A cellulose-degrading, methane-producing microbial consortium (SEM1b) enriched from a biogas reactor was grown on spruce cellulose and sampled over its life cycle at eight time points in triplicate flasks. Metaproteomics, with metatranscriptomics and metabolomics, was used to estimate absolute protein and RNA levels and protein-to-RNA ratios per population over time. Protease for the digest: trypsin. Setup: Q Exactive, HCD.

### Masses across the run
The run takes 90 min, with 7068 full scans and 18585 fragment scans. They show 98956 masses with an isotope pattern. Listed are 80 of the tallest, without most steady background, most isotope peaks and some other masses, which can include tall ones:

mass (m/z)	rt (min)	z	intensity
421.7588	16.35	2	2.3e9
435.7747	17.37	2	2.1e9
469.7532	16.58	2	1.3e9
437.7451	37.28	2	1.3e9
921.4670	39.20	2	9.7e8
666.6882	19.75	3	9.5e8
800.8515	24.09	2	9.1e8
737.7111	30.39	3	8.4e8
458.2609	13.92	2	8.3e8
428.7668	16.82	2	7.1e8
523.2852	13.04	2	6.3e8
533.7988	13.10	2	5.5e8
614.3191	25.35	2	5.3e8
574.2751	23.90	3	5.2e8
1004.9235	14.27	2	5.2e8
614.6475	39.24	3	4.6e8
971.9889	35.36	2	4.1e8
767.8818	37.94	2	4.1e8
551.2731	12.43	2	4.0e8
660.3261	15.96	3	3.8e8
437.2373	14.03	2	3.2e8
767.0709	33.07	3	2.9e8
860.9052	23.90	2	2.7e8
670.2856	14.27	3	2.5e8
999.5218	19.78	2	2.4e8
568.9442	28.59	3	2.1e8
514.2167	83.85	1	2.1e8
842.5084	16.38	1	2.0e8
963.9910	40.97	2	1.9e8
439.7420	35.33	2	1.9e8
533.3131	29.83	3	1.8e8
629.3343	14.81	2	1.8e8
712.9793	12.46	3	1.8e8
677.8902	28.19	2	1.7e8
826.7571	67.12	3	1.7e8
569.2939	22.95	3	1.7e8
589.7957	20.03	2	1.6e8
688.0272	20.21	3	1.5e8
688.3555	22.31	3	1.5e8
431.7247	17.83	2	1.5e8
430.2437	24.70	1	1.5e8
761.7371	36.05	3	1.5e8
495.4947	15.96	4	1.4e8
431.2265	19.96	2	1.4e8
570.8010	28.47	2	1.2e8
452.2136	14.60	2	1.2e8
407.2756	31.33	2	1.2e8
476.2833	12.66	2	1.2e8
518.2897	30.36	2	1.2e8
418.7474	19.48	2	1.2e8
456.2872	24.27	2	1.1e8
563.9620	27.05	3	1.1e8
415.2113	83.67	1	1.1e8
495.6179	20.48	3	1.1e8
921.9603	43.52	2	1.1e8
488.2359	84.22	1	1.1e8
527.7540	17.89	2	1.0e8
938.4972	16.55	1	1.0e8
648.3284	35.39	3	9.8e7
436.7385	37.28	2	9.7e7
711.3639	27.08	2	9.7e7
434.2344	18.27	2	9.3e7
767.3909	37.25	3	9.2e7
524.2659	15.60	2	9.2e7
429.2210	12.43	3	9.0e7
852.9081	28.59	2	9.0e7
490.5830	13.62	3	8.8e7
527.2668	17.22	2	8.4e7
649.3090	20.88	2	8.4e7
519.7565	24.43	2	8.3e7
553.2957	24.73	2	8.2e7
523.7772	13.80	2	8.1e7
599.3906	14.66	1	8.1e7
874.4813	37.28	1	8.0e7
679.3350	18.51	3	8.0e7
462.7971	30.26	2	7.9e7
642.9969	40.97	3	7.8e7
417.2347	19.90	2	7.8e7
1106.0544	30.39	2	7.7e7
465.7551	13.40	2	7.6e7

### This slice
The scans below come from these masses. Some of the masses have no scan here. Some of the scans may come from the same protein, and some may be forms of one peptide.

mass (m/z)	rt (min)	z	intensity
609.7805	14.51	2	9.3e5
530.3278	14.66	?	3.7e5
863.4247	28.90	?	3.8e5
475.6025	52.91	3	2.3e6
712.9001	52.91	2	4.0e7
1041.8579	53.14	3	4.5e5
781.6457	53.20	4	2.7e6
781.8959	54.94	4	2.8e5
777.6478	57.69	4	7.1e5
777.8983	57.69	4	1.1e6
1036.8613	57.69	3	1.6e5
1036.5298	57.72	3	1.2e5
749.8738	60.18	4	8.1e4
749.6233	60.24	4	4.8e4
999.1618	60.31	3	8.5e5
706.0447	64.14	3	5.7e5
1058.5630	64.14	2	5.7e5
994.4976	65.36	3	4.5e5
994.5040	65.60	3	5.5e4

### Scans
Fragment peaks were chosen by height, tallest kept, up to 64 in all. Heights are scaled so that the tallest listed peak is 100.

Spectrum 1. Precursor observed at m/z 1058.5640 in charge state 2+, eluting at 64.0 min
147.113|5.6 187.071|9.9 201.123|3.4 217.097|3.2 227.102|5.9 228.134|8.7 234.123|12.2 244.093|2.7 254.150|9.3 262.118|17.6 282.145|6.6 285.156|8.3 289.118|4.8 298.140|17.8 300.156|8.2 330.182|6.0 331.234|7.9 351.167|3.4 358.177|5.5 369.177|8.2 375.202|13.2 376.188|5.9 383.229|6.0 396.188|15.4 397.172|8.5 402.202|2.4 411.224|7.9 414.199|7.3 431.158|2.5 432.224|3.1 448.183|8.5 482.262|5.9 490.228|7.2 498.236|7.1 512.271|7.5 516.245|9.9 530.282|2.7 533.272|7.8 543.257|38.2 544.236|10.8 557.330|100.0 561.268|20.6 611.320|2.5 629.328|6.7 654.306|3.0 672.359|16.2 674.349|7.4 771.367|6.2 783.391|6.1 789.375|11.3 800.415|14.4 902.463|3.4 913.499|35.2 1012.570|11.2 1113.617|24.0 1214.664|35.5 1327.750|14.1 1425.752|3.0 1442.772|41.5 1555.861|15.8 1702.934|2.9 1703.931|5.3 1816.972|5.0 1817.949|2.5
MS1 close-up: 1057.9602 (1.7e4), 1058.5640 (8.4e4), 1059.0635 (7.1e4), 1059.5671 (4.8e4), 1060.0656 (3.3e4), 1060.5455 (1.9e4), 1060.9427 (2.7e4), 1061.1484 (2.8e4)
Ions assigned:
* 147.11 = y1 +K
* 331.23 = y3 +AL
* 557.33 = y5 +PE
* 672.36 = y6 +D
* 800.42 = y7 +Q
* 913.50 = y8 +L
* 1012.57 = y9 +V
* 1113.62 = y10 +T
* 1214.66 = y11 +T
* 1327.75 = y12 +I
* 1442.77 = y13 +D
* 1555.86 = y14 +I
* 1702.93 = y15 +F
* 1816.97 = y16 +N
* 187.07 = b2 +EG
* 300.16 = b3 +I
* 414.20 = b4 +N
* 561.27 = b5 +F
* 674.35 = b6 +I
* 789.38 = b7 +D
* 902.46 = b8 +I
* 783.39 = y7-NH3
* 1425.75 = y13-NH3
* 282.15 = b3-H2O
* 396.19 = b4-H2O
* 397.17 = b4-NH3
* 543.26 = b5-H2O
* 544.24 = b5-NH3
* 771.37 = b7-H2O
* 533.27 = a5
* 201.12 = internal TV
* 227.10 = internal PE
* 228.13 = internal IN
* 234.12 = internal NF-CO
* 244.09 = internal QD
* 262.12 = internal NF
* 285.16 = internal GIN
* 298.14 = internal PEA
* 375.20 = internal INF
* 376.19 = internal FID
* 411.22 = internal PEAL
* 432.22 = internal GINF
* 490.23 = internal NFID
* 1703.93 = y15 M+1
Best match: EGINFIDITTVLQDPEALK (prob. 0.99)
From: Adenine phosphoribosyltransferase (apt, A3DF48, Acetivibrio thermocellus)

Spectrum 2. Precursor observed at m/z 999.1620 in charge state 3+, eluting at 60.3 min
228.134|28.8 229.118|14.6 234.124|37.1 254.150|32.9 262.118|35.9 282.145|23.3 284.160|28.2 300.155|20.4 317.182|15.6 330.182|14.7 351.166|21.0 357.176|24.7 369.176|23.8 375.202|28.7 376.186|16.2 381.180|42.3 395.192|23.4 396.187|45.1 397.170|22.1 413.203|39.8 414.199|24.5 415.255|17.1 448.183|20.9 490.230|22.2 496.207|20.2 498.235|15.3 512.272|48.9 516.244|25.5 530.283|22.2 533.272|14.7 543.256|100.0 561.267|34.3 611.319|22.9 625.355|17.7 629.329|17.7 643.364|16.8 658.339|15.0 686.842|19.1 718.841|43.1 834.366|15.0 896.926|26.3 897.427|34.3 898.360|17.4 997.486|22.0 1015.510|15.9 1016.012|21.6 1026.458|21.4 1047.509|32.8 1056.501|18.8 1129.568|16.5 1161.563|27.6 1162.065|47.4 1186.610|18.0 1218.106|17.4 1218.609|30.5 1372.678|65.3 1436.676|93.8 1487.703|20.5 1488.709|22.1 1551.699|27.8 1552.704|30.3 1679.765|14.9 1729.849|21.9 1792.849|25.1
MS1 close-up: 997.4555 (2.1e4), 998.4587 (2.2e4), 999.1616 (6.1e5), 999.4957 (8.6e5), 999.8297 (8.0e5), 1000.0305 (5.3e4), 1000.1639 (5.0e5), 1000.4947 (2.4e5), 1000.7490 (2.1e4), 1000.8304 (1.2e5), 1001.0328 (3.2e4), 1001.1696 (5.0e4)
Compared with scan 1, this peptide measures about 879.35 Da heavier. The peaks in common include that scan's b3, b4 and b5. Moved by the same mass: that scan's y1 to 1026.46 (y8 here), y5 to 1436.68 (y12 here), y6 to 1551.70 (y13 here), y7 to 1679.77 (y14 here), y8 to 1792.85 (y15 here).
Ions assigned:
* 381.18 = y3 +SM[+15.9949]K
* 496.21 = y4 +D
* 898.36 = y7 +EC[+57.0215]I
* 1026.46 = y8 +K
* 1436.68 = y12
* 718.84 = y12 2+
* 1551.70 = y13 +D
* 1679.77 = y14 +Q
* 1792.85 = y15 +L
* 896.93 = y15 2+
* 1047.51 = y18 2+ +TTV
* 1161.56 = y20 2+ +DI
* 1218.11 = y21 2+ +I
* 300.16 = b3 +EGI
* 414.20 = b4 +N
* 561.27 = b5 +F
* 317.18 = y3-CH4SO
* 834.37 = y7-CH4SO
* 1372.68 = y12-CH4SO
* 686.84 = y12-CH4SO 2+
* 1487.70 = y13-CH4SO
* 1015.51 = y18-CH4SO 2+
* 1129.57 = y20-CH4SO 2+
* 282.15 = b3-H2O
* 396.19 = b4-H2O
* 397.17 = b4-NH3
* 543.26 = b5-H2O
* 533.27 = a5
* 357.18 = internal LQD
* 375.20 = internal INF
* 376.19 = internal FID
* 415.26 = internal ITTV
* 490.23 = internal NFID
* 897.43 = y15 2+ M+1
* 1016.01 = y18-CH4SO 2+ M+1
* 1162.07 = y20 2+ M+1
* 1218.61 = y21 2+ M+1
* 1488.71 = y13-CH4SO M+1
* 1552.70 = y13 M+1
Best match: EGINFIDITTVLQDPEALKEC[+57.0215]IDSM[+15.9949]K (prob. 0.99)
From: Adenine phosphoribosyltransferase (apt, A3DF48, Acetivibrio thermocellus)

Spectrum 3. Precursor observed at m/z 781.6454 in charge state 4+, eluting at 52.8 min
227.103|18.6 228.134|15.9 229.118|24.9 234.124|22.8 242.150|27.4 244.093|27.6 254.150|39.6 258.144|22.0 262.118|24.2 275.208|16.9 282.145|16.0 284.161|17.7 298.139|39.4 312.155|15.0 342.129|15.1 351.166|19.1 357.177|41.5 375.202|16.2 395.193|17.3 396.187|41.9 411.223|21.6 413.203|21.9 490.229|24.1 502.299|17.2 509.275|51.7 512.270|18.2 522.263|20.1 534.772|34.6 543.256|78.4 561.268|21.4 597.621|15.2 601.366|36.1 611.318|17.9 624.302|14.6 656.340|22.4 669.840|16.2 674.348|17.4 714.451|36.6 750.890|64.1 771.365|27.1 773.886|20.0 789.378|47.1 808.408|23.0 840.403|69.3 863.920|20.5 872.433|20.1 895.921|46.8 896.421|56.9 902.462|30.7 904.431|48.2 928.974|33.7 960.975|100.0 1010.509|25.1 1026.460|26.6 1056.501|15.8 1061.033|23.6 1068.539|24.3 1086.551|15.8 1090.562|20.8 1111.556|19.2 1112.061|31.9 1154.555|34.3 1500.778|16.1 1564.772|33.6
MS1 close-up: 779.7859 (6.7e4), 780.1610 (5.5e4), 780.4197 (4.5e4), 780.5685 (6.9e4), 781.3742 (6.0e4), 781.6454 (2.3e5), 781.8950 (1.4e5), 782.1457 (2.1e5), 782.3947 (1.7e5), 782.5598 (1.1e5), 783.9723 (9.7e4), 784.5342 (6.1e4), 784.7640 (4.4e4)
Relative to scan 2, this peptide measures about 128.09 Da heavier. Shared peaks include scan 2's b5. Shifted by that mass: scan 2's y3 to 509.28 (y4 here), y4 to 624.30 (y5 here), y7 to 1026.46 (y8 here), y8 to 1154.56 (y9 here), y12 to 1564.77 (y13 here).
Ions assigned:
* 275.21 = y2 +KK
* 509.28 = y4 +SM[+15.9949]
* 624.30 = y5 +D
* 1026.46 = y8 +EC[+57.0215]I
* 1154.56 = y9 +K
* 669.84 = y11 2+ +AL
* 1564.77 = y13 +PE
* 522.26 = y13 3+
* 840.40 = y14 2+ +D
* 904.43 = y15 2+ +Q
* 960.98 = y16 2+ +L
* 1010.51 = y17 2+ +V
* 1061.03 = y18 2+ +T
* 1111.56 = y19 2+ +T
* 561.27 = b5
* 674.35 = b6 +I
* 789.38 = b7 +D
* 902.46 = b8 +I
* 1090.56 = y9-CH4SO
* 1500.78 = y13-CH4SO
* 773.89 = y13-H2O 2+
* 808.41 = y14-CH4SO 2+
* 872.43 = y15-CH4SO 2+
* 895.92 = y15-NH3 2+
* 928.97 = y16-CH4SO 2+
* 282.15 = b3-H2O
* 396.19 = b4-H2O
* 543.26 = b5-H2O
* 656.34 = b6-H2O
* 771.37 = b7-H2O
* 1086.55 = b10-H2O
* 227.10 = internal PE
* 228.13 = internal IN
* 229.12 = internal ID
* 234.12 = internal NF-CO
* 242.15 = internal LQ
* 244.09 = internal QD
* 258.14 = internal KE
* 262.12 = internal NF
* 298.14 = internal PEA
* 342.13 = internal DPE
* 357.18 = internal LQD
* 375.20 = internal INF
* 411.22 = internal PEAL
* 490.23 = internal NFID
* 896.42 = y15-NH3 2+ M+1
* 1112.06 = y19 2+ M+1
Best match: EGINFIDITTVLQDPEALKEC[+57.0215]IDSM[+15.9949]KK (prob. 0.99)
From: Adenine phosphoribosyltransferase (apt, A3DF48, Acetivibrio thermocellus)

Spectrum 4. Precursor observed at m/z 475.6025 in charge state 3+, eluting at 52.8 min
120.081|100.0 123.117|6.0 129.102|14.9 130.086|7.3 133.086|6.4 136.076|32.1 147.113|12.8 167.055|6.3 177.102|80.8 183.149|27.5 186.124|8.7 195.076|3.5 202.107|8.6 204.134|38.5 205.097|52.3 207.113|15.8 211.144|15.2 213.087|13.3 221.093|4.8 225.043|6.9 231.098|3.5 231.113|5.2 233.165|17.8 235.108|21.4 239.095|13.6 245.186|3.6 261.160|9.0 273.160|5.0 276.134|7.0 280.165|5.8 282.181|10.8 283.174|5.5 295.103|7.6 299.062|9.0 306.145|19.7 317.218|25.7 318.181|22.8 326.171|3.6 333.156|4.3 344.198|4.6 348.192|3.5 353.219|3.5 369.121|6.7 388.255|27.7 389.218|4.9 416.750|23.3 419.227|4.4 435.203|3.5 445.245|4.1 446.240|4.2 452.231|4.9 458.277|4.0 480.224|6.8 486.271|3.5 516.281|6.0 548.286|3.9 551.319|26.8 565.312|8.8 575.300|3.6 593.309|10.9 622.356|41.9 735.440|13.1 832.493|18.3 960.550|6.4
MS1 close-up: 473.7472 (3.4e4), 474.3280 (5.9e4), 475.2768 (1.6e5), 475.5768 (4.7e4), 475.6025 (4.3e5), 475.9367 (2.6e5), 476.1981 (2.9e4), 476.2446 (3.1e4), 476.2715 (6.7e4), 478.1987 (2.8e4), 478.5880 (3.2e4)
Ions assigned:
* 147.11 = y1 +K
* 204.13 = y2 +G
* 317.22 = y3 +L
* 388.26 = y4 +A
* 551.32 = y5 +Y
* 622.36 = y6 +A
* 735.44 = y7 +L
* 832.49 = y8 +P
* 416.75 = y8 2+
* 960.55 = y10 +GA
* 205.10 = b2 +GF
* 318.18 = b3 +I
* 593.31 = b6 +FGA
* 129.10 = y1-H2O
* 130.09 = y1-NH3
* 186.12 = y2-H2O
* 575.30 = b6-H2O
* 177.10 = a2
* 565.31 = a6
* 183.15 = internal PL-CO
* 207.11 = internal AY-CO
* 211.14 = internal PL
* 233.17 = internal FI-CO
* 235.11 = internal AY
* 261.16 = internal FI
* 276.13 = internal FGA
* 282.18 = internal APL
* 306.15 = internal AYA
* 348.19 = internal LAY
* 353.22 = internal APLA
* 389.22 = internal IFGA
* 419.23 = internal LAYA
* 445.25 = internal PLAY
* 516.28 = internal PLAYA
* 120.08 = imm. F
* 136.08 = imm. Y
Best match: GFIFGAPLAYALGK (prob. 0.99)
From: Adenine phosphoribosyltransferase (apt, A3DF48, Acetivibrio thermocellus)

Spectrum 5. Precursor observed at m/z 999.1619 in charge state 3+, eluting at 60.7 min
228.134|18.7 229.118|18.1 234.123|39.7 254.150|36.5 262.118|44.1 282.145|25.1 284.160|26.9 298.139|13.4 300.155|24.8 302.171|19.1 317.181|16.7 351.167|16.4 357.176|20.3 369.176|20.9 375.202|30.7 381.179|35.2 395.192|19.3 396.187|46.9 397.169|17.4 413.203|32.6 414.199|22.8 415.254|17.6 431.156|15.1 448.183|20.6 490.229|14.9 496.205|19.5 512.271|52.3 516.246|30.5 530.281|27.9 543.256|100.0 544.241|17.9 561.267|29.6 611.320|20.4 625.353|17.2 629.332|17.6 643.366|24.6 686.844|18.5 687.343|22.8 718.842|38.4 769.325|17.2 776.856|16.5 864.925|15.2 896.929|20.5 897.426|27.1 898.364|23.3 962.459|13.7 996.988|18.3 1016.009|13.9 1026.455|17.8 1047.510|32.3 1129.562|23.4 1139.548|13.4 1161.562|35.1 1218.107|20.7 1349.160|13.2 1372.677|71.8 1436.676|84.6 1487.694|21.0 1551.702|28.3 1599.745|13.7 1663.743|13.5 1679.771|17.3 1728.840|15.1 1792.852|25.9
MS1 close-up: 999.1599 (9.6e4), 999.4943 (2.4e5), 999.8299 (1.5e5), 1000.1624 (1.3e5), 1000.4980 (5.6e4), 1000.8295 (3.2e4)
Same precursor as scan 2 and at about the same time. The peaks in common include scan 2's y12 2+, y13, y14, y15, y15 2+, y18 2+, y20 2+ and y21 2+.
Ions assigned:
* 381.18 = y3 +SM[+15.9949]K
* 496.21 = y4 +D
* 769.33 = y6 +C[+57.0215]I
* 898.36 = y7 +E
* 1026.46 = y8 +K
* 1139.55 = y9 +L
* 1436.68 = y12 +PEA
* 718.84 = y12 2+
* 1551.70 = y13 +D
* 1679.77 = y14 +Q
* 1792.85 = y15 +L
* 896.93 = y15 2+
* 996.99 = y17 2+ +TV
* 1047.51 = y18 2+ +T
* 1161.56 = y20 2+ +DI
* 1218.11 = y21 2+ +I
* 300.16 = b3 +EGI
* 414.20 = b4 +N
* 561.27 = b5 +F
* 317.18 = y3-CH4SO
* 962.46 = y8-CH4SO
* 1372.68 = y12-CH4SO
* 686.84 = y12-CH4SO 2+
* 1728.84 = y15-CH4SO
* 864.93 = y15-CH4SO 2+
* 1129.56 = y20-CH4SO 2+
* 282.15 = b3-H2O
* 396.19 = b4-H2O
* 397.17 = b4-NH3
* 543.26 = b5-H2O
* 544.24 = b5-NH3
* 228.13 = internal IN
* 229.12 = internal ID
* 234.12 = internal NF-CO
* 262.12 = internal NF
* 284.16 = internal TTV-H2O
* 298.14 = internal PEA
* 302.17 = internal TTV
* 357.18 = internal LQD
* 375.20 = internal INF
* 415.25 = internal ITTV
* 490.23 = internal NFID
* 687.34 = y12-CH4SO 2+ M+1
* 897.43 = y15 2+ M+1
Best match: EGINFIDITTVLQDPEALKEC[+57.0215]IDSM[+15.9949]K (prob. 0.99)
From: Adenine phosphoribosyltransferase (apt, A3DF48, Acetivibrio thermocellus)

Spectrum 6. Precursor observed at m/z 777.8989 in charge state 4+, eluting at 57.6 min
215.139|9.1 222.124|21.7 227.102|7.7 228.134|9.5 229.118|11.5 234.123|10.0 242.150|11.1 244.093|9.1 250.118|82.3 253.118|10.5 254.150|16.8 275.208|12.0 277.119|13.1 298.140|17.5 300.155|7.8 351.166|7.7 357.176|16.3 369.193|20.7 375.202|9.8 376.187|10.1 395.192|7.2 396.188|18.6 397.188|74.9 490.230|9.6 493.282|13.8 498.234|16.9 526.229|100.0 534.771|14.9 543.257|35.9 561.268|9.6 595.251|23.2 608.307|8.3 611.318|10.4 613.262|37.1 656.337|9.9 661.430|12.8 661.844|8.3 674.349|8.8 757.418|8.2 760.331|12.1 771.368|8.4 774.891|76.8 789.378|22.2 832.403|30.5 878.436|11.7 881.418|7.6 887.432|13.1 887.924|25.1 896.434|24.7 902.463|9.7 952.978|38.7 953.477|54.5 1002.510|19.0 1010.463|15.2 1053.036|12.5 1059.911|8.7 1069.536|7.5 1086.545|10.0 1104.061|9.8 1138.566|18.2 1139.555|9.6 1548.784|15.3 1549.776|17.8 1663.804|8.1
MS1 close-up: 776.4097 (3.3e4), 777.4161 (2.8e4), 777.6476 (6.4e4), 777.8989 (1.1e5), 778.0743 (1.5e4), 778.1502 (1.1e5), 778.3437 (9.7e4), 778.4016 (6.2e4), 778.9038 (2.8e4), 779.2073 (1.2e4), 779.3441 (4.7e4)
Ions assigned:
* 275.21 = y2 +KK
* 493.28 = y4 +SM
* 608.31 = y5 +D
* 881.42 = y7 +C[+57.0215]I
* 1010.46 = y8 +E
* 1138.57 = y9 +K
* 661.84 = y11 2+ +AL
* 1548.78 = y13 +PE
* 774.89 = y13 2+
* 1663.80 = y14 +D
* 832.40 = y14 2+
* 896.43 = y15 2+ +Q
* 952.98 = y16 2+ +L
* 1002.51 = y17 2+ +V
* 1053.04 = y18 2+ +T
* 300.16 = b3 +EGI
* 561.27 = b5 +NF
* 674.35 = b6 +I
* 789.38 = b7 +D
* 902.46 = b8 +I
* 887.43 = y15-H2O 2+
* 887.92 = y15-NH3 2+
* 396.19 = b4-H2O
* 543.26 = b5-H2O
* 656.34 = b6-H2O
* 771.37 = b7-H2O
* 1086.55 = b10-H2O
* 298.14 = internal PEA
* 357.18 = internal LQD
* 375.20 = internal INF
* 376.19 = internal FID
* 490.23 = internal NFID
* 953.48 = y16 2+ M+1
* 1549.78 = y13 M+1
Best match: EGINFIDITTVLQDPEALKEC[+57.0215]IDSMKK with an M+1 precursor (prob. 0.99)
From: Adenine phosphoribosyltransferase (apt, A3DF48, Acetivibrio thermocellus)

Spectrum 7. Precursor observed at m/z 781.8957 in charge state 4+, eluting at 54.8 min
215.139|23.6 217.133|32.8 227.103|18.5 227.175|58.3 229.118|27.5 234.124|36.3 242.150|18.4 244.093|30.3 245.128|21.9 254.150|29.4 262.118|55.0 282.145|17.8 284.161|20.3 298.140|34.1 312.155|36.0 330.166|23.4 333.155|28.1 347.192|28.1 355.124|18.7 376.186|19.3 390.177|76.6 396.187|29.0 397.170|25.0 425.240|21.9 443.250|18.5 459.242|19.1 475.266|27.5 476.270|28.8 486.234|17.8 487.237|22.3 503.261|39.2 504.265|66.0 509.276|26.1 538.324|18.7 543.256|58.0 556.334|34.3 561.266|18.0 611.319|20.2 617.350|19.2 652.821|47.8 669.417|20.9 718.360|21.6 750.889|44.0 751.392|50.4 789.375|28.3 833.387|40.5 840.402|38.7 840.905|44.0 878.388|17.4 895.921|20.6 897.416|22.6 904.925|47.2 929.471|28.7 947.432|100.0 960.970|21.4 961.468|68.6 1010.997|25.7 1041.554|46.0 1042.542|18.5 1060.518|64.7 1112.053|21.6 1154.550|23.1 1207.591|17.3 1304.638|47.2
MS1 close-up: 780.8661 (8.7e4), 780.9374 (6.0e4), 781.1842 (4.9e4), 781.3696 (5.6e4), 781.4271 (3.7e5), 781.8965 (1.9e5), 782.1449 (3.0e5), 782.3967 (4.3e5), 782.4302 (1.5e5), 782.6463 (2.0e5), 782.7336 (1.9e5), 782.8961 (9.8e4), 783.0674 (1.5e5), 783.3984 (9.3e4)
Against scan 3, this peptide measures about 1.00 Da heavier. The peaks in common include scan 3's b5, b7, y4, y9 and y14 2+. Moved by the same mass, divided by the ion's charge: scan 3's y15 2+ to 904.93, y16 2+ to 961.47, y17 2+ to 1011.00, y19 2+ to 1112.05.
Ions assigned:
* 509.28 = y4
* 897.42 = y7 +C[+57.0215]ID
* 1154.55 = y9 +KE
* 840.40 = y14 2+
* 904.93 = y15 2+ +Q[+0.9840]
* 961.47 = y16 2+ +L
* 1011.00 = y17 2+ +V
* 1112.05 = y19 2+ +TT
* 561.27 = b5
* 789.38 = b7 +ID
* 895.92 = y15-H2O 2+
* 929.47 = y16-CH4SO 2+
* 282.15 = b3-H2O
* 396.19 = b4-H2O
* 397.17 = b4-NH3
* 543.26 = b5-H2O
* 298.14 = internal PEA
* 312.16 = internal DIT-H2O
* 330.17 = internal DIT
* 376.19 = internal FID
* 443.25 = internal IDIT
* 840.91 = y14 2+ M+1
Best match: EGINFIDITTVLQ[+0.9840]DPEALKEC[+57.0215]IDSM[+15.9949]KK (prob. 0.85)
From: Adenine phosphoribosyltransferase (apt, A3DF48, Acetivibrio thermocellus)

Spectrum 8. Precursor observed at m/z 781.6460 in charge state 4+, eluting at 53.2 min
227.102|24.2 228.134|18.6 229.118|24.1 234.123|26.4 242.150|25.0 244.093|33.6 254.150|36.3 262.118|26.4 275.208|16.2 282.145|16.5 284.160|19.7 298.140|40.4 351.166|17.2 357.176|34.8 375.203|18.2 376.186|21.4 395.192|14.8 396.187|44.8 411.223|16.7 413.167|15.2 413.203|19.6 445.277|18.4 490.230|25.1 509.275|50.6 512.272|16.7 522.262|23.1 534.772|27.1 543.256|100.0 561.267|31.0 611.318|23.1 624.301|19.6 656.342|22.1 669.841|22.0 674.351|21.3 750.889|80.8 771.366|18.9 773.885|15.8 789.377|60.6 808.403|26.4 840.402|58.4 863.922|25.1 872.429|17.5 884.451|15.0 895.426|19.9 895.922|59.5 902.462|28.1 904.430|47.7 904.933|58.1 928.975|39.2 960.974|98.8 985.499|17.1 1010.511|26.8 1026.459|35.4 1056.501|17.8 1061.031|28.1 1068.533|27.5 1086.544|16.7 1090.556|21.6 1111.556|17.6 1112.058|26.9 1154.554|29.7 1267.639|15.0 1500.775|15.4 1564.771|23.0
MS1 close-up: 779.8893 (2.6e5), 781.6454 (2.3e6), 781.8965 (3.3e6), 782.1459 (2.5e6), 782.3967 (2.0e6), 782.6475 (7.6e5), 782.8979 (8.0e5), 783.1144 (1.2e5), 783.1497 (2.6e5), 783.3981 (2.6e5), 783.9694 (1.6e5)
The same precursor as scan 3 and at about the same time. The peaks in common include that scan's y13, y13 3+, y14 2+, y15 2+, y16 2+, y17 2+, y18 2+ and y19 2+.
Ions assigned:
* 275.21 = y2 +KK
* 509.28 = y4 +SM[+15.9949]
* 624.30 = y5 +D
* 1026.46 = y8 +EC[+57.0215]I
* 1154.55 = y9 +K
* 1267.64 = y10 +L
* 669.84 = y11 2+ +A
* 1564.77 = y13 +PE
* 522.26 = y13 3+
* 840.40 = y14 2+ +D
* 904.43 = y15 2+ +Q
* 960.97 = y16 2+ +L
* 1010.51 = y17 2+ +V
* 1061.03 = y18 2+ +T
* 1111.56 = y19 2+ +T
* 561.27 = b5
* 674.35 = b6 +I
* 789.38 = b7 +D
* 902.46 = b8 +I
* 445.28 = y4-CH4SO
* 1090.56 = y9-CH4SO
* 1500.78 = y13-CH4SO
* 773.89 = y13-H2O 2+
* 808.40 = y14-CH4SO 2+
* 872.43 = y15-CH4SO 2+
* 895.43 = y15-H2O 2+
* 895.92 = y15-NH3 2+
* 928.98 = y16-CH4SO 2+
* 282.15 = b3-H2O
* 396.19 = b4-H2O
* 543.26 = b5-H2O
* 656.34 = b6-H2O
* 771.37 = b7-H2O
* 884.45 = b8-H2O
* 985.50 = b9-H2O
* 1086.54 = b10-H2O
* 227.10 = internal PE
* 228.13 = internal IN
* 229.12 = internal ID
* 234.12 = internal NF-CO
* 242.15 = internal LQ
* 244.09 = internal QD
* 262.12 = internal NF
* 298.14 = internal PEA
* 357.18 = internal LQD
* 375.20 = internal INF
* 376.19 = internal FID
* 411.22 = internal PEAL
* 413.17 = internal DPEA
* 490.23 = internal NFID
* 904.93 = y15 2+ M+1
* 1112.06 = y19 2+ M+1
Best match: EGINFIDITTVLQDPEALKEC[+57.0215]IDSM[+15.9949]KK (prob. 0.99)
From: Adenine phosphoribosyltransferase (apt, A3DF48, Acetivibrio thermocellus)

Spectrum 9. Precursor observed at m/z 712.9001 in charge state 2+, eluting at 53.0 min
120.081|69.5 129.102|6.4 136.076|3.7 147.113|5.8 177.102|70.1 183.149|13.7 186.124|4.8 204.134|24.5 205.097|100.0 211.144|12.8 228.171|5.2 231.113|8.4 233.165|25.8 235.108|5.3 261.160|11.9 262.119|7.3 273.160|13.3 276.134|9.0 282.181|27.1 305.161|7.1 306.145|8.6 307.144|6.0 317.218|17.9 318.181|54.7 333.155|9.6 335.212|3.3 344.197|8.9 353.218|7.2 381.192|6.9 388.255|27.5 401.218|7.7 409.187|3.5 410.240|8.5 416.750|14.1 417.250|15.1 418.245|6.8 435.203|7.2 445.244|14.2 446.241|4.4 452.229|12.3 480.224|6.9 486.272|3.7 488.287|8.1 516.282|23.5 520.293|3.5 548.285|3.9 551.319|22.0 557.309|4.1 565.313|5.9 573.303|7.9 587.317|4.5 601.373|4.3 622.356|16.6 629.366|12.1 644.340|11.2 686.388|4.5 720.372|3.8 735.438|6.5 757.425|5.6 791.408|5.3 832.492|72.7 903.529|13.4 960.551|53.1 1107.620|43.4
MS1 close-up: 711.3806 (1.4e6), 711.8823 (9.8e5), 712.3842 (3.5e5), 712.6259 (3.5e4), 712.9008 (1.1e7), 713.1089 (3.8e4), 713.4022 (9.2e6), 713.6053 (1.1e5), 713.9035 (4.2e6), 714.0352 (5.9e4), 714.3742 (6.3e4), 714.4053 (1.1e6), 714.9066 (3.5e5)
Same neutral mass as scan 4, in a different charge state and at about the same time. Recurring here: that scan's y3, y4, y5, y6, y7, y8, y8 2+ and y10.
Ions assigned:
* 147.11 = y1 +K
* 204.13 = y2 +G
* 317.22 = y3 +L
* 388.26 = y4 +A
* 551.32 = y5 +Y
* 622.36 = y6 +A
* 735.44 = y7 +L
* 832.49 = y8 +P
* 416.75 = y8 2+
* 903.53 = y9 +A
* 960.55 = y10 +G
* 1107.62 = y11 +F
* 205.10 = b2 +GF
* 318.18 = b3 +I
* 129.10 = y1-H2O
* 186.12 = y2-H2O
* 177.10 = a2
* 183.15 = internal PL-CO
* 211.14 = internal PL
* 233.17 = internal FI-CO
* 235.11 = internal AY
* 261.16 = internal FI
* 276.13 = internal FGA
* 282.18 = internal APL
* 306.15 = internal AYA
* 353.22 = internal APLA
* 445.24 = internal PLAY
* 516.28 = internal PLAYA
* 629.37 = internal PLAYAL
* 120.08 = imm. F
* 136.08 = imm. Y
* 417.25 = y8 2+ M+1
Best match: GFIFGAPLAYALGK (prob. 0.99)
From: Adenine phosphoribosyltransferase (apt, A3DF48, Acetivibrio thermocellus)

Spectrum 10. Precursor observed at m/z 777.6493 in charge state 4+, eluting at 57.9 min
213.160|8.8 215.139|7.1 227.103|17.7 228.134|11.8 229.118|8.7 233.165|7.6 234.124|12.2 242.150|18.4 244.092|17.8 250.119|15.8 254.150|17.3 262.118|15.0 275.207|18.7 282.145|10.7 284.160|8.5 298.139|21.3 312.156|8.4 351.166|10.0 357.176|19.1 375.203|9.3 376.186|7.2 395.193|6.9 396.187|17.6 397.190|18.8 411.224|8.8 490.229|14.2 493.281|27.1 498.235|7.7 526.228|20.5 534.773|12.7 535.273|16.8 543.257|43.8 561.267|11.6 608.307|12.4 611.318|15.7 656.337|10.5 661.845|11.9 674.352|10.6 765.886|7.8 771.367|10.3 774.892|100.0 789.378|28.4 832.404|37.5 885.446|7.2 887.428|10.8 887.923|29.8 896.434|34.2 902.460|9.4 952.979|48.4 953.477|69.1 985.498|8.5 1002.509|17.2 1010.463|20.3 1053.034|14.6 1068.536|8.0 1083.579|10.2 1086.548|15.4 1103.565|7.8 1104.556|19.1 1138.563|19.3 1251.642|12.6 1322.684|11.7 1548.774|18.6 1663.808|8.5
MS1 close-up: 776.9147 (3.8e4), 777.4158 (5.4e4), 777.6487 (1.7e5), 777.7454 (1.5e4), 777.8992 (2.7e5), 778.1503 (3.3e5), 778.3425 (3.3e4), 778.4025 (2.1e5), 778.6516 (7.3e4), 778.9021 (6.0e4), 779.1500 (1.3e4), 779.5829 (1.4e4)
Relative to scan 3, this peptide measures about 15.98 Da lighter. Recurring here: scan 3's b5, b6, b7, b8 and y2. Shifted by that mass, divided by the ion's charge: scan 3's y4 to 493.28, y5 to 608.31, y8 to 1010.46, y9 to 1138.56, y11 2+ to 661.85.
Ions assigned:
* 275.21 = y2 +KK
* 493.28 = y4 +SM
* 608.31 = y5 +D
* 1010.46 = y8 +EC[+57.0215]I
* 1138.56 = y9 +K
* 1251.64 = y10 +L
* 1322.68 = y11 +A
* 661.85 = y11 2+
* 1548.77 = y13 +PE
* 774.89 = y13 2+
* 1663.81 = y14 +D
* 832.40 = y14 2+
* 896.43 = y15 2+ +Q
* 952.98 = y16 2+ +L
* 1002.51 = y17 2+ +V
* 1053.03 = y18 2+ +T
* 1103.57 = y19 2+ +T
* 561.27 = b5
* 674.35 = b6 +I
* 789.38 = b7 +D
* 902.46 = b8 +I
* 1104.56 = b10 +TT
* 765.89 = y13-H2O 2+
* 887.43 = y15-H2O 2+
* 887.92 = y15-NH3 2+
* 282.15 = b3-H2O
* 396.19 = b4-H2O
* 543.26 = b5-H2O
* 656.34 = b6-H2O
* 771.37 = b7-H2O
* 985.50 = b9-H2O
* 1086.55 = b10-H2O
* 213.16 = internal VL
* 215.14 = internal IT
* 227.10 = internal PE
* 228.13 = internal IN
* 229.12 = internal ID
* 234.12 = internal NF-CO
* 242.15 = internal LQ
* 244.09 = internal QD
* 262.12 = internal NF
* 298.14 = internal PEA
* 357.18 = internal LQD
* 375.20 = internal INF
* 376.19 = internal FID
* 411.22 = internal PEAL
* 490.23 = internal NFID
* 953.48 = y16 2+ M+1
Best match: EGINFIDITTVLQDPEALKEC[+57.0215]IDSMKK (prob. 0.99)
From: Adenine phosphoribosyltransferase (apt, A3DF48, Acetivibrio thermocellus)

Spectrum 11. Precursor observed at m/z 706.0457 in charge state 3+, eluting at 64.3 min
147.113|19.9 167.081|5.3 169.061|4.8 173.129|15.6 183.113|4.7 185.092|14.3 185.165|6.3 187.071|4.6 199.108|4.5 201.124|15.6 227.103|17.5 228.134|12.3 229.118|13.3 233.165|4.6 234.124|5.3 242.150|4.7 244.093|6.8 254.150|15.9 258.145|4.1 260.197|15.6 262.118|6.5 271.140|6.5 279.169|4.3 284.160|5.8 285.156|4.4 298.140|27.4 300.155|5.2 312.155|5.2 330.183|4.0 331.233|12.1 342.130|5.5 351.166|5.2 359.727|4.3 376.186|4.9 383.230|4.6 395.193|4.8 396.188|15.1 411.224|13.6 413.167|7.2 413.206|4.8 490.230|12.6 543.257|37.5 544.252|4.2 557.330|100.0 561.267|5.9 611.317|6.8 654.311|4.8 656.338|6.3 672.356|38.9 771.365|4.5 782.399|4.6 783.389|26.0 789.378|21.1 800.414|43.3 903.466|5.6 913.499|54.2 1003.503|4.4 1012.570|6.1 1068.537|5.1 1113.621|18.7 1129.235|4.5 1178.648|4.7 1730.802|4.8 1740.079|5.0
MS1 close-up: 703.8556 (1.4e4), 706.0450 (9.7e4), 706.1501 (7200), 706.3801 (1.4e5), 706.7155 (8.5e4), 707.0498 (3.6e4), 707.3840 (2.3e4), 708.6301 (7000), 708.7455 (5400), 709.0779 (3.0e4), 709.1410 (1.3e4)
The same neutral mass as scan 1, at another charge and at about the same time. Shared peaks include scan 1's y1, y3, y5, y6, y7, y8, y9 and y10.
Ions assigned:
* 147.11 = y1 +K
* 260.20 = y2 +L
* 331.23 = y3 +A
* 557.33 = y5 +PE
* 279.17 = y5 2+
* 672.36 = y6 +D
* 800.41 = y7 +Q
* 913.50 = y8 +L
* 1012.57 = y9 +V
* 1113.62 = y10 +T
* 187.07 = b2 +EG
* 300.16 = b3 +I
* 561.27 = b5 +NF
* 789.38 = b7 +ID
* 1003.50 = b9 +IT
* 782.40 = y7-H2O
* 783.39 = y7-NH3
* 169.06 = b2-H2O
* 396.19 = b4-H2O
* 543.26 = b5-H2O
* 656.34 = b6-H2O
* 771.37 = b7-H2O
* 173.13 = internal TV-CO
* 183.11 = internal TV-H2O
* 199.11 = internal PE-CO
* 201.12 = internal TV
* 227.10 = internal PE
* 228.13 = internal IN
* 229.12 = internal ID
* 234.12 = internal NF-CO
* 242.15 = internal LQ
* 244.09 = internal QD
* 262.12 = internal NF
* 285.16 = internal GIN
* 298.14 = internal PEA
* 342.13 = internal DPE
* 376.19 = internal FID
* 411.22 = internal PEAL
* 413.17 = internal DPEA
* 490.23 = internal NFID
Best match: EGINFIDITTVLQDPEALK (prob. 0.99)
From: Adenine phosphoribosyltransferase (apt, A3DF48, Acetivibrio thermocellus)

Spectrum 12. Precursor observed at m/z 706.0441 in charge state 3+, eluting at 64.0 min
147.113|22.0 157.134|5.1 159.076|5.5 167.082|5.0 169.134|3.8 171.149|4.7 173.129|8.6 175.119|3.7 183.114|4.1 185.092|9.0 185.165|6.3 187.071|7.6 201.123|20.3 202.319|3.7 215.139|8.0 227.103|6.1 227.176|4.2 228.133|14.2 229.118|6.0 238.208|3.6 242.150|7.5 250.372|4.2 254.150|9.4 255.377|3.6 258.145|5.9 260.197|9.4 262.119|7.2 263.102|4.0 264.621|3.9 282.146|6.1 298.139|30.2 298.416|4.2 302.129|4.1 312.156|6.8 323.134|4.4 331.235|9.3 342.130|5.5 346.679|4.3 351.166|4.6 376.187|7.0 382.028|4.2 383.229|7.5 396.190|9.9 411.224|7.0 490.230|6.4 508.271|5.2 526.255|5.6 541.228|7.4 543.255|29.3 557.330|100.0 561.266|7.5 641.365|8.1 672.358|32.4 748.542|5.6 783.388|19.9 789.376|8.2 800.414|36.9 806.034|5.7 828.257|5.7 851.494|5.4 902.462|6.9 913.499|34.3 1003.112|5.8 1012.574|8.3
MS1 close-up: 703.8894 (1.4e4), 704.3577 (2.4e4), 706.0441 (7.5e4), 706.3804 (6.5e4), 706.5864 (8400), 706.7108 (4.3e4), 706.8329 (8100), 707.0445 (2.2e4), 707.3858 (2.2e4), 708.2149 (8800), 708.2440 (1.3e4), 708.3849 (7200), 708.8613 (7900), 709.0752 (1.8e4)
The same neutral mass as scan 1, at another charge and at about the same time. Shared peaks include that scan's b8, y1, y3, y5, y6, y7, y8 and y9.
Ions assigned:
* 147.11 = y1 +K
* 260.20 = y2 +L
* 331.24 = y3 +A
* 557.33 = y5 +PE
* 672.36 = y6 +D
* 800.41 = y7 +Q
* 913.50 = y8 +L
* 1012.57 = y9 +V
* 187.07 = b2 +EG
* 561.27 = b5 +INF
* 789.38 = b7 +ID
* 902.46 = b8 +I
* 783.39 = y7-NH3
* 282.15 = b3-H2O
* 396.19 = b4-H2O
* 543.26 = b5-H2O
* 159.08 = a2
* 173.13 = internal TV-CO
* 183.11 = internal TV-H2O
* 201.12 = internal TV
* 215.14 = internal IT
* 227.10 = internal PE
* 228.13 = internal IN
* 229.12 = internal ID
* 242.15 = internal LQ
* 262.12 = internal NF
* 298.14 = internal PEA
* 342.13 = internal DPE
* 376.19 = internal FID
* 411.22 = internal PEAL
* 490.23 = internal NFID
Best match: EGINFIDITTVLQDPEALK (prob. 0.99)
From: Adenine phosphoribosyltransferase (apt, A3DF48, Acetivibrio thermocellus)

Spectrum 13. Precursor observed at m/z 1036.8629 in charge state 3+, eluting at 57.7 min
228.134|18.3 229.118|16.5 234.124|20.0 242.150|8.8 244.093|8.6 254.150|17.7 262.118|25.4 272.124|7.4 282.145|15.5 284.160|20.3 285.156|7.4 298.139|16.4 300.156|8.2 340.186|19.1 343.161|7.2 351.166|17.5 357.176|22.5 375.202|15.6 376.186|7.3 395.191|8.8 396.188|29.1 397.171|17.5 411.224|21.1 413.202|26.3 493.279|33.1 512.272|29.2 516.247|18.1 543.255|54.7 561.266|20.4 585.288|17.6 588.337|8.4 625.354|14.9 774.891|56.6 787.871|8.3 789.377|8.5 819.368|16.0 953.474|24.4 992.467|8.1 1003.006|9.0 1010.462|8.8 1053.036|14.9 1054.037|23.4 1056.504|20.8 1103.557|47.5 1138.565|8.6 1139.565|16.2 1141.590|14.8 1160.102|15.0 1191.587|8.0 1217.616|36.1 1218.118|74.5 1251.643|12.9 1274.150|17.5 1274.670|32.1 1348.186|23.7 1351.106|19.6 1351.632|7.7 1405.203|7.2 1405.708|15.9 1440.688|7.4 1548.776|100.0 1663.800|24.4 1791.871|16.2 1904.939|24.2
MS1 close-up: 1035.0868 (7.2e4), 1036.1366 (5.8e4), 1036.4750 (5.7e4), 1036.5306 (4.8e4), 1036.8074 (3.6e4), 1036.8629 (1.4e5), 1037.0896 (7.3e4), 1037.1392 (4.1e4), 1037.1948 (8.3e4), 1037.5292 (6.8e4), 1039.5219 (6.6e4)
Ions assigned:
* 493.28 = y4
* 1010.46 = y8
* 1138.57 = y9 +K
* 1251.64 = y10 +L
* 1548.78 = y13 +PEA
* 774.89 = y13 2+
* 1663.80 = y14 +D
* 1791.87 = y15 +Q
* 1904.94 = y16 +L
* 1053.04 = y18 2+ +TV
* 1103.56 = y19 2+ +T
* 1160.10 = y20 2+ +I
* 1217.62 = y21 2+ +D
* 1274.15 = y22 2+ +I
* 300.16 = b3 +EGI
* 561.27 = b5 +NF
* 789.38 = b7 +ID
* 282.15 = b3-H2O
* 396.19 = b4-H2O
* 397.17 = b4-NH3
* 543.26 = b5-H2O
* 228.13 = internal IN
* 229.12 = internal ID
* 234.12 = internal NF-CO
* 242.15 = internal LQ
* 244.09 = internal QD
* 262.12 = internal NF
* 285.16 = internal GIN
* 298.14 = internal PEA
* 357.18 = internal LQD
* 375.20 = internal INF
* 376.19 = internal FID
* 411.22 = internal PEAL
* 1139.57 = y9 M+1
* 1218.12 = y21 2+ M+1
Best match: EGINFIDITTVLQDPEALKEC[+57.0215]IDSMKK with an M+1 precursor (prob. 0.99)
From: Adenine phosphoribosyltransferase (apt, A3DF48, Acetivibrio thermocellus)

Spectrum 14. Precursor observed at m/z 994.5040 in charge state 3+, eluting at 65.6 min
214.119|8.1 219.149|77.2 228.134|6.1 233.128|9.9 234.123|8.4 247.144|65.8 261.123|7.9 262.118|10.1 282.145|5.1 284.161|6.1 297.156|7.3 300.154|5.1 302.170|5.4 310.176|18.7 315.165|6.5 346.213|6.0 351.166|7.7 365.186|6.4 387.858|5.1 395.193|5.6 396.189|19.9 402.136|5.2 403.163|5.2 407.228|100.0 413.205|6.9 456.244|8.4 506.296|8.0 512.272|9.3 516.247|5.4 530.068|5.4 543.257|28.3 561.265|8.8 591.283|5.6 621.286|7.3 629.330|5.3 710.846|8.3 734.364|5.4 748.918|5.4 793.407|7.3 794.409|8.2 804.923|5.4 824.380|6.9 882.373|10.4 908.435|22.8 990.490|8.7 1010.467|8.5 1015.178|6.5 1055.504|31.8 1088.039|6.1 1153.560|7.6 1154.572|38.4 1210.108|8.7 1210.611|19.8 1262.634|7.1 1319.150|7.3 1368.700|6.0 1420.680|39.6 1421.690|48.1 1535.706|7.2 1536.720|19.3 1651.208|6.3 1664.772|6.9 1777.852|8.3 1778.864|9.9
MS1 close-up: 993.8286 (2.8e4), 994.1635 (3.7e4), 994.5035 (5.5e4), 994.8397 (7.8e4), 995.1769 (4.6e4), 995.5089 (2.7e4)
Ions assigned:
* 365.19 = y3 +SMK
* 297.16 = y5 2+ +ID
* 882.37 = y7 +EC[+57.0215]
* 1010.47 = y8 +K
* 1420.68 = y12
* 710.85 = y12 2+
* 1535.71 = y13 +D
* 1153.56 = y20 2+
* 1210.11 = y21 2+ +I
* 300.15 = b3 +EGI
* 561.27 = b5 +NF
* 261.12 = y2-NH3
* 282.15 = b3-H2O
* 396.19 = b4-H2O
* 543.26 = b5-H2O
* 284.16 = internal TTV-H2O
* 302.17 = internal TTV
* 403.16 = internal EC[+57.0215]I
* 456.24 = internal VLQD
* 1210.61 = y21 2+ M+1
* 1421.69 = y12 M+1
* 1536.72 = y13 M+1
Best match: EGINFIDITTVLQDPEALKEC[+57.0215]IDSMK with an M+2 precursor (prob. 0.90)
From: Adenine phosphoribosyltransferase (apt, A3DF48, Acetivibrio thermocellus)

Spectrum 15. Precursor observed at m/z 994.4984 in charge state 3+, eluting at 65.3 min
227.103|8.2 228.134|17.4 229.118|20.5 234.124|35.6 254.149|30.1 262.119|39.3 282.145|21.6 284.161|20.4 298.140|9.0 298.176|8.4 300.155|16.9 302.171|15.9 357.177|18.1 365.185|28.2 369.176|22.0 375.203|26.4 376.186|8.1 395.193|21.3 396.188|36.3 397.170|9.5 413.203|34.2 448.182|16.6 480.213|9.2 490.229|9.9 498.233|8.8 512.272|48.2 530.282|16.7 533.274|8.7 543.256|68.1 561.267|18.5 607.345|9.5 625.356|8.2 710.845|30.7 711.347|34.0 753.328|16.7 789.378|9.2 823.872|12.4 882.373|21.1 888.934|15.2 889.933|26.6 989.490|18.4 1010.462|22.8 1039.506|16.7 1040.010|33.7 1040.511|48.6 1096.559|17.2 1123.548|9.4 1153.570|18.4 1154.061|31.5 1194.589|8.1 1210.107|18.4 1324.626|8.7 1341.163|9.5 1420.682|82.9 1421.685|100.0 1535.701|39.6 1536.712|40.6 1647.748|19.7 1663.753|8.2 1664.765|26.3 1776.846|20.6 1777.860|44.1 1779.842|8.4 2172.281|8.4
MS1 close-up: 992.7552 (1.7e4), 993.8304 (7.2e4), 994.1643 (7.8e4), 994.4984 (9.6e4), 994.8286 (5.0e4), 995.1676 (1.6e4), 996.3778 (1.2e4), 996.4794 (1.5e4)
Ions assigned:
* 365.19 = y3 +SMK
* 480.21 = y4 +D
* 753.33 = y6 +C[+57.0215]I
* 882.37 = y7 +E
* 1010.46 = y8 +K
* 1123.55 = y9 +L
* 1194.59 = y10 +A
* 1420.68 = y12 +PE
* 710.85 = y12 2+
* 1535.70 = y13 +D
* 1663.75 = y14 +Q
* 1776.85 = y15 +L
* 888.93 = y15 2+
* 1039.51 = y18 2+ +TTV
* 1153.57 = y20 2+ +DI
* 1210.11 = y21 2+ +I
* 300.16 = b3 +EGI
* 561.27 = b5 +NF
* 789.38 = b7 +ID
* 823.87 = y14-NH3 2+
* 282.15 = b3-H2O
* 396.19 = b4-H2O
* 397.17 = b4-NH3
* 543.26 = b5-H2O
* 533.27 = a5
* 284.16 = internal TTV-H2O
* 298.14 = internal PEA
* 302.17 = internal TTV
* 357.18 = internal LQD
* 375.20 = internal INF
* 376.19 = internal FID
* 490.23 = internal NFID
* 711.35 = y12 2+ M+1
* 1040.01 = y18 2+ M+1
* 1040.51 = y18 2+ M+2
* 1421.69 = y12 M+1
* 1536.71 = y13 M+1
* 1664.77 = y14 M+1
* 1777.86 = y15 M+1
Best match: EGINFIDITTVLQDPEALKEC[+57.0215]IDSMK with an M+2 precursor (prob. 0.99)
From: Adenine phosphoribosyltransferase (apt, A3DF48, Acetivibrio thermocellus)

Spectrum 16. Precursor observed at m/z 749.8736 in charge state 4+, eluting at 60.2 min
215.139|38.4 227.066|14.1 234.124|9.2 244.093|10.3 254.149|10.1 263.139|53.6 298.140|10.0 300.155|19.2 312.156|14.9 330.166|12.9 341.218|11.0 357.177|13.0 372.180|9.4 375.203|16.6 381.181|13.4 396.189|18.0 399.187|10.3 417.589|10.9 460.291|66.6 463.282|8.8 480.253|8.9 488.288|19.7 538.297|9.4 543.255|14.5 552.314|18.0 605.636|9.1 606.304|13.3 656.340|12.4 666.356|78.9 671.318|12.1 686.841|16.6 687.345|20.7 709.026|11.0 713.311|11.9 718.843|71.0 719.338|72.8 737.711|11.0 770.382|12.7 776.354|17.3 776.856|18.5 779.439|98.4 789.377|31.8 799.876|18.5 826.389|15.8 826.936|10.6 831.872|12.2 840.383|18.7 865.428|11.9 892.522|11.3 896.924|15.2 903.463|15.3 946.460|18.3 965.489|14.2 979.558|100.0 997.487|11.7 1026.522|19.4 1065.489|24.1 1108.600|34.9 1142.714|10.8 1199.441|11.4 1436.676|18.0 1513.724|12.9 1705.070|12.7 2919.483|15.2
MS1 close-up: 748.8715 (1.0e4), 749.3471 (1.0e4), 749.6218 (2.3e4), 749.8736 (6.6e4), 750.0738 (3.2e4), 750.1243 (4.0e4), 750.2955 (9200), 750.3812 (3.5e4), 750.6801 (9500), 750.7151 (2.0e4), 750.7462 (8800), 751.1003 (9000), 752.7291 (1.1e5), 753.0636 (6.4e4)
Ions assigned:
* 381.18 = y3 +SM[+15.9949]K
* 1436.68 = y12
* 718.84 = y12 2+
* 776.35 = y13 2+ +D
* 840.38 = y14 2+ +Q
* 896.92 = y15 2+ +L
* 946.46 = y16 2+ +V
* 300.16 = b3 +EGI
* 789.38 = b7
* 686.84 = y12-CH4SO 2+
* 831.87 = y14-NH3 2+
* 396.19 = b4-H2O
* 543.26 = b5-H2O
* 656.34 = b6-H2O
* 298.14 = internal PEA
* 312.16 = internal DIT-H2O
* 330.17 = internal DIT
* 341.22 = internal VLQ
* 357.18 = internal LQD
* 375.20 = internal INF
* 488.29 = internal INFI
* 687.35 = y12-CH4SO 2+ M+1
* 776.86 = y13 2+ M+1
Best match: EGINFIDITTVLQDPEALKEC[+57.0215]IDSM[+15.9949]K with an M+1 precursor (prob. 0.90)
From: Adenine phosphoribosyltransferase (apt, A3DF48, Acetivibrio thermocellus)

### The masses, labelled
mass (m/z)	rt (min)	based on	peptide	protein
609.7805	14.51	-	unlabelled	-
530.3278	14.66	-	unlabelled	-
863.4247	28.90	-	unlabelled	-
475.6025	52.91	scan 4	GFIFGAPLAYALGK	apt
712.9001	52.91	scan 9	GFIFGAPLAYALGK	apt
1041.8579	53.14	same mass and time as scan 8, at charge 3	EGINFIDITTVLQDPEALKEC[+57.0215]IDSM[+15.9949]KK	apt
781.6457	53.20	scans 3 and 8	EGINFIDITTVLQDPEALKEC[+57.0215]IDSM[+15.9949]KK	apt
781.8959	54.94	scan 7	EGINFIDITTVLQ[+0.9840]DPEALKEC[+57.0215]IDSM[+15.9949]KK	apt
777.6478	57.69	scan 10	EGINFIDITTVLQDPEALKEC[+57.0215]IDSMKK	apt
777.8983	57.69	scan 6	EGINFIDITTVLQDPEALKEC[+57.0215]IDSMKK with an M+1 precursor	apt
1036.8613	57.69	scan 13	EGINFIDITTVLQDPEALKEC[+57.0215]IDSMKK with an M+1 precursor	apt
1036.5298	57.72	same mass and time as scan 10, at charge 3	EGINFIDITTVLQDPEALKEC[+57.0215]IDSMKK	apt
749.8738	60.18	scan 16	EGINFIDITTVLQDPEALKEC[+57.0215]IDSM[+15.9949]K with an M+1 precursor	apt
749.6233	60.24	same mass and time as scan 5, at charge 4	EGINFIDITTVLQDPEALKEC[+57.0215]IDSM[+15.9949]K	apt
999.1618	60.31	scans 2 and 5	EGINFIDITTVLQDPEALKEC[+57.0215]IDSM[+15.9949]K	apt
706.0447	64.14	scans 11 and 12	EGINFIDITTVLQDPEALK	apt
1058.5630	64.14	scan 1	EGINFIDITTVLQDPEALK	apt
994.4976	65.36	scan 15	EGINFIDITTVLQDPEALKEC[+57.0215]IDSMK with an M+2 precursor	apt
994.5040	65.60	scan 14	EGINFIDITTVLQDPEALKEC[+57.0215]IDSMK with an M+2 precursor	apt

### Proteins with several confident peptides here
- Scans 1, 2, 3, 4, 5, 6, 7, 8, 9, 10, 11, 12, 13, 14, 15 and 16: 4 peptides of Adenine phosphoribosyltransferase (apt, A3DF48, Acetivibrio thermocellus). These scans cover residues 16-42 and 60-73 of its 171 residues.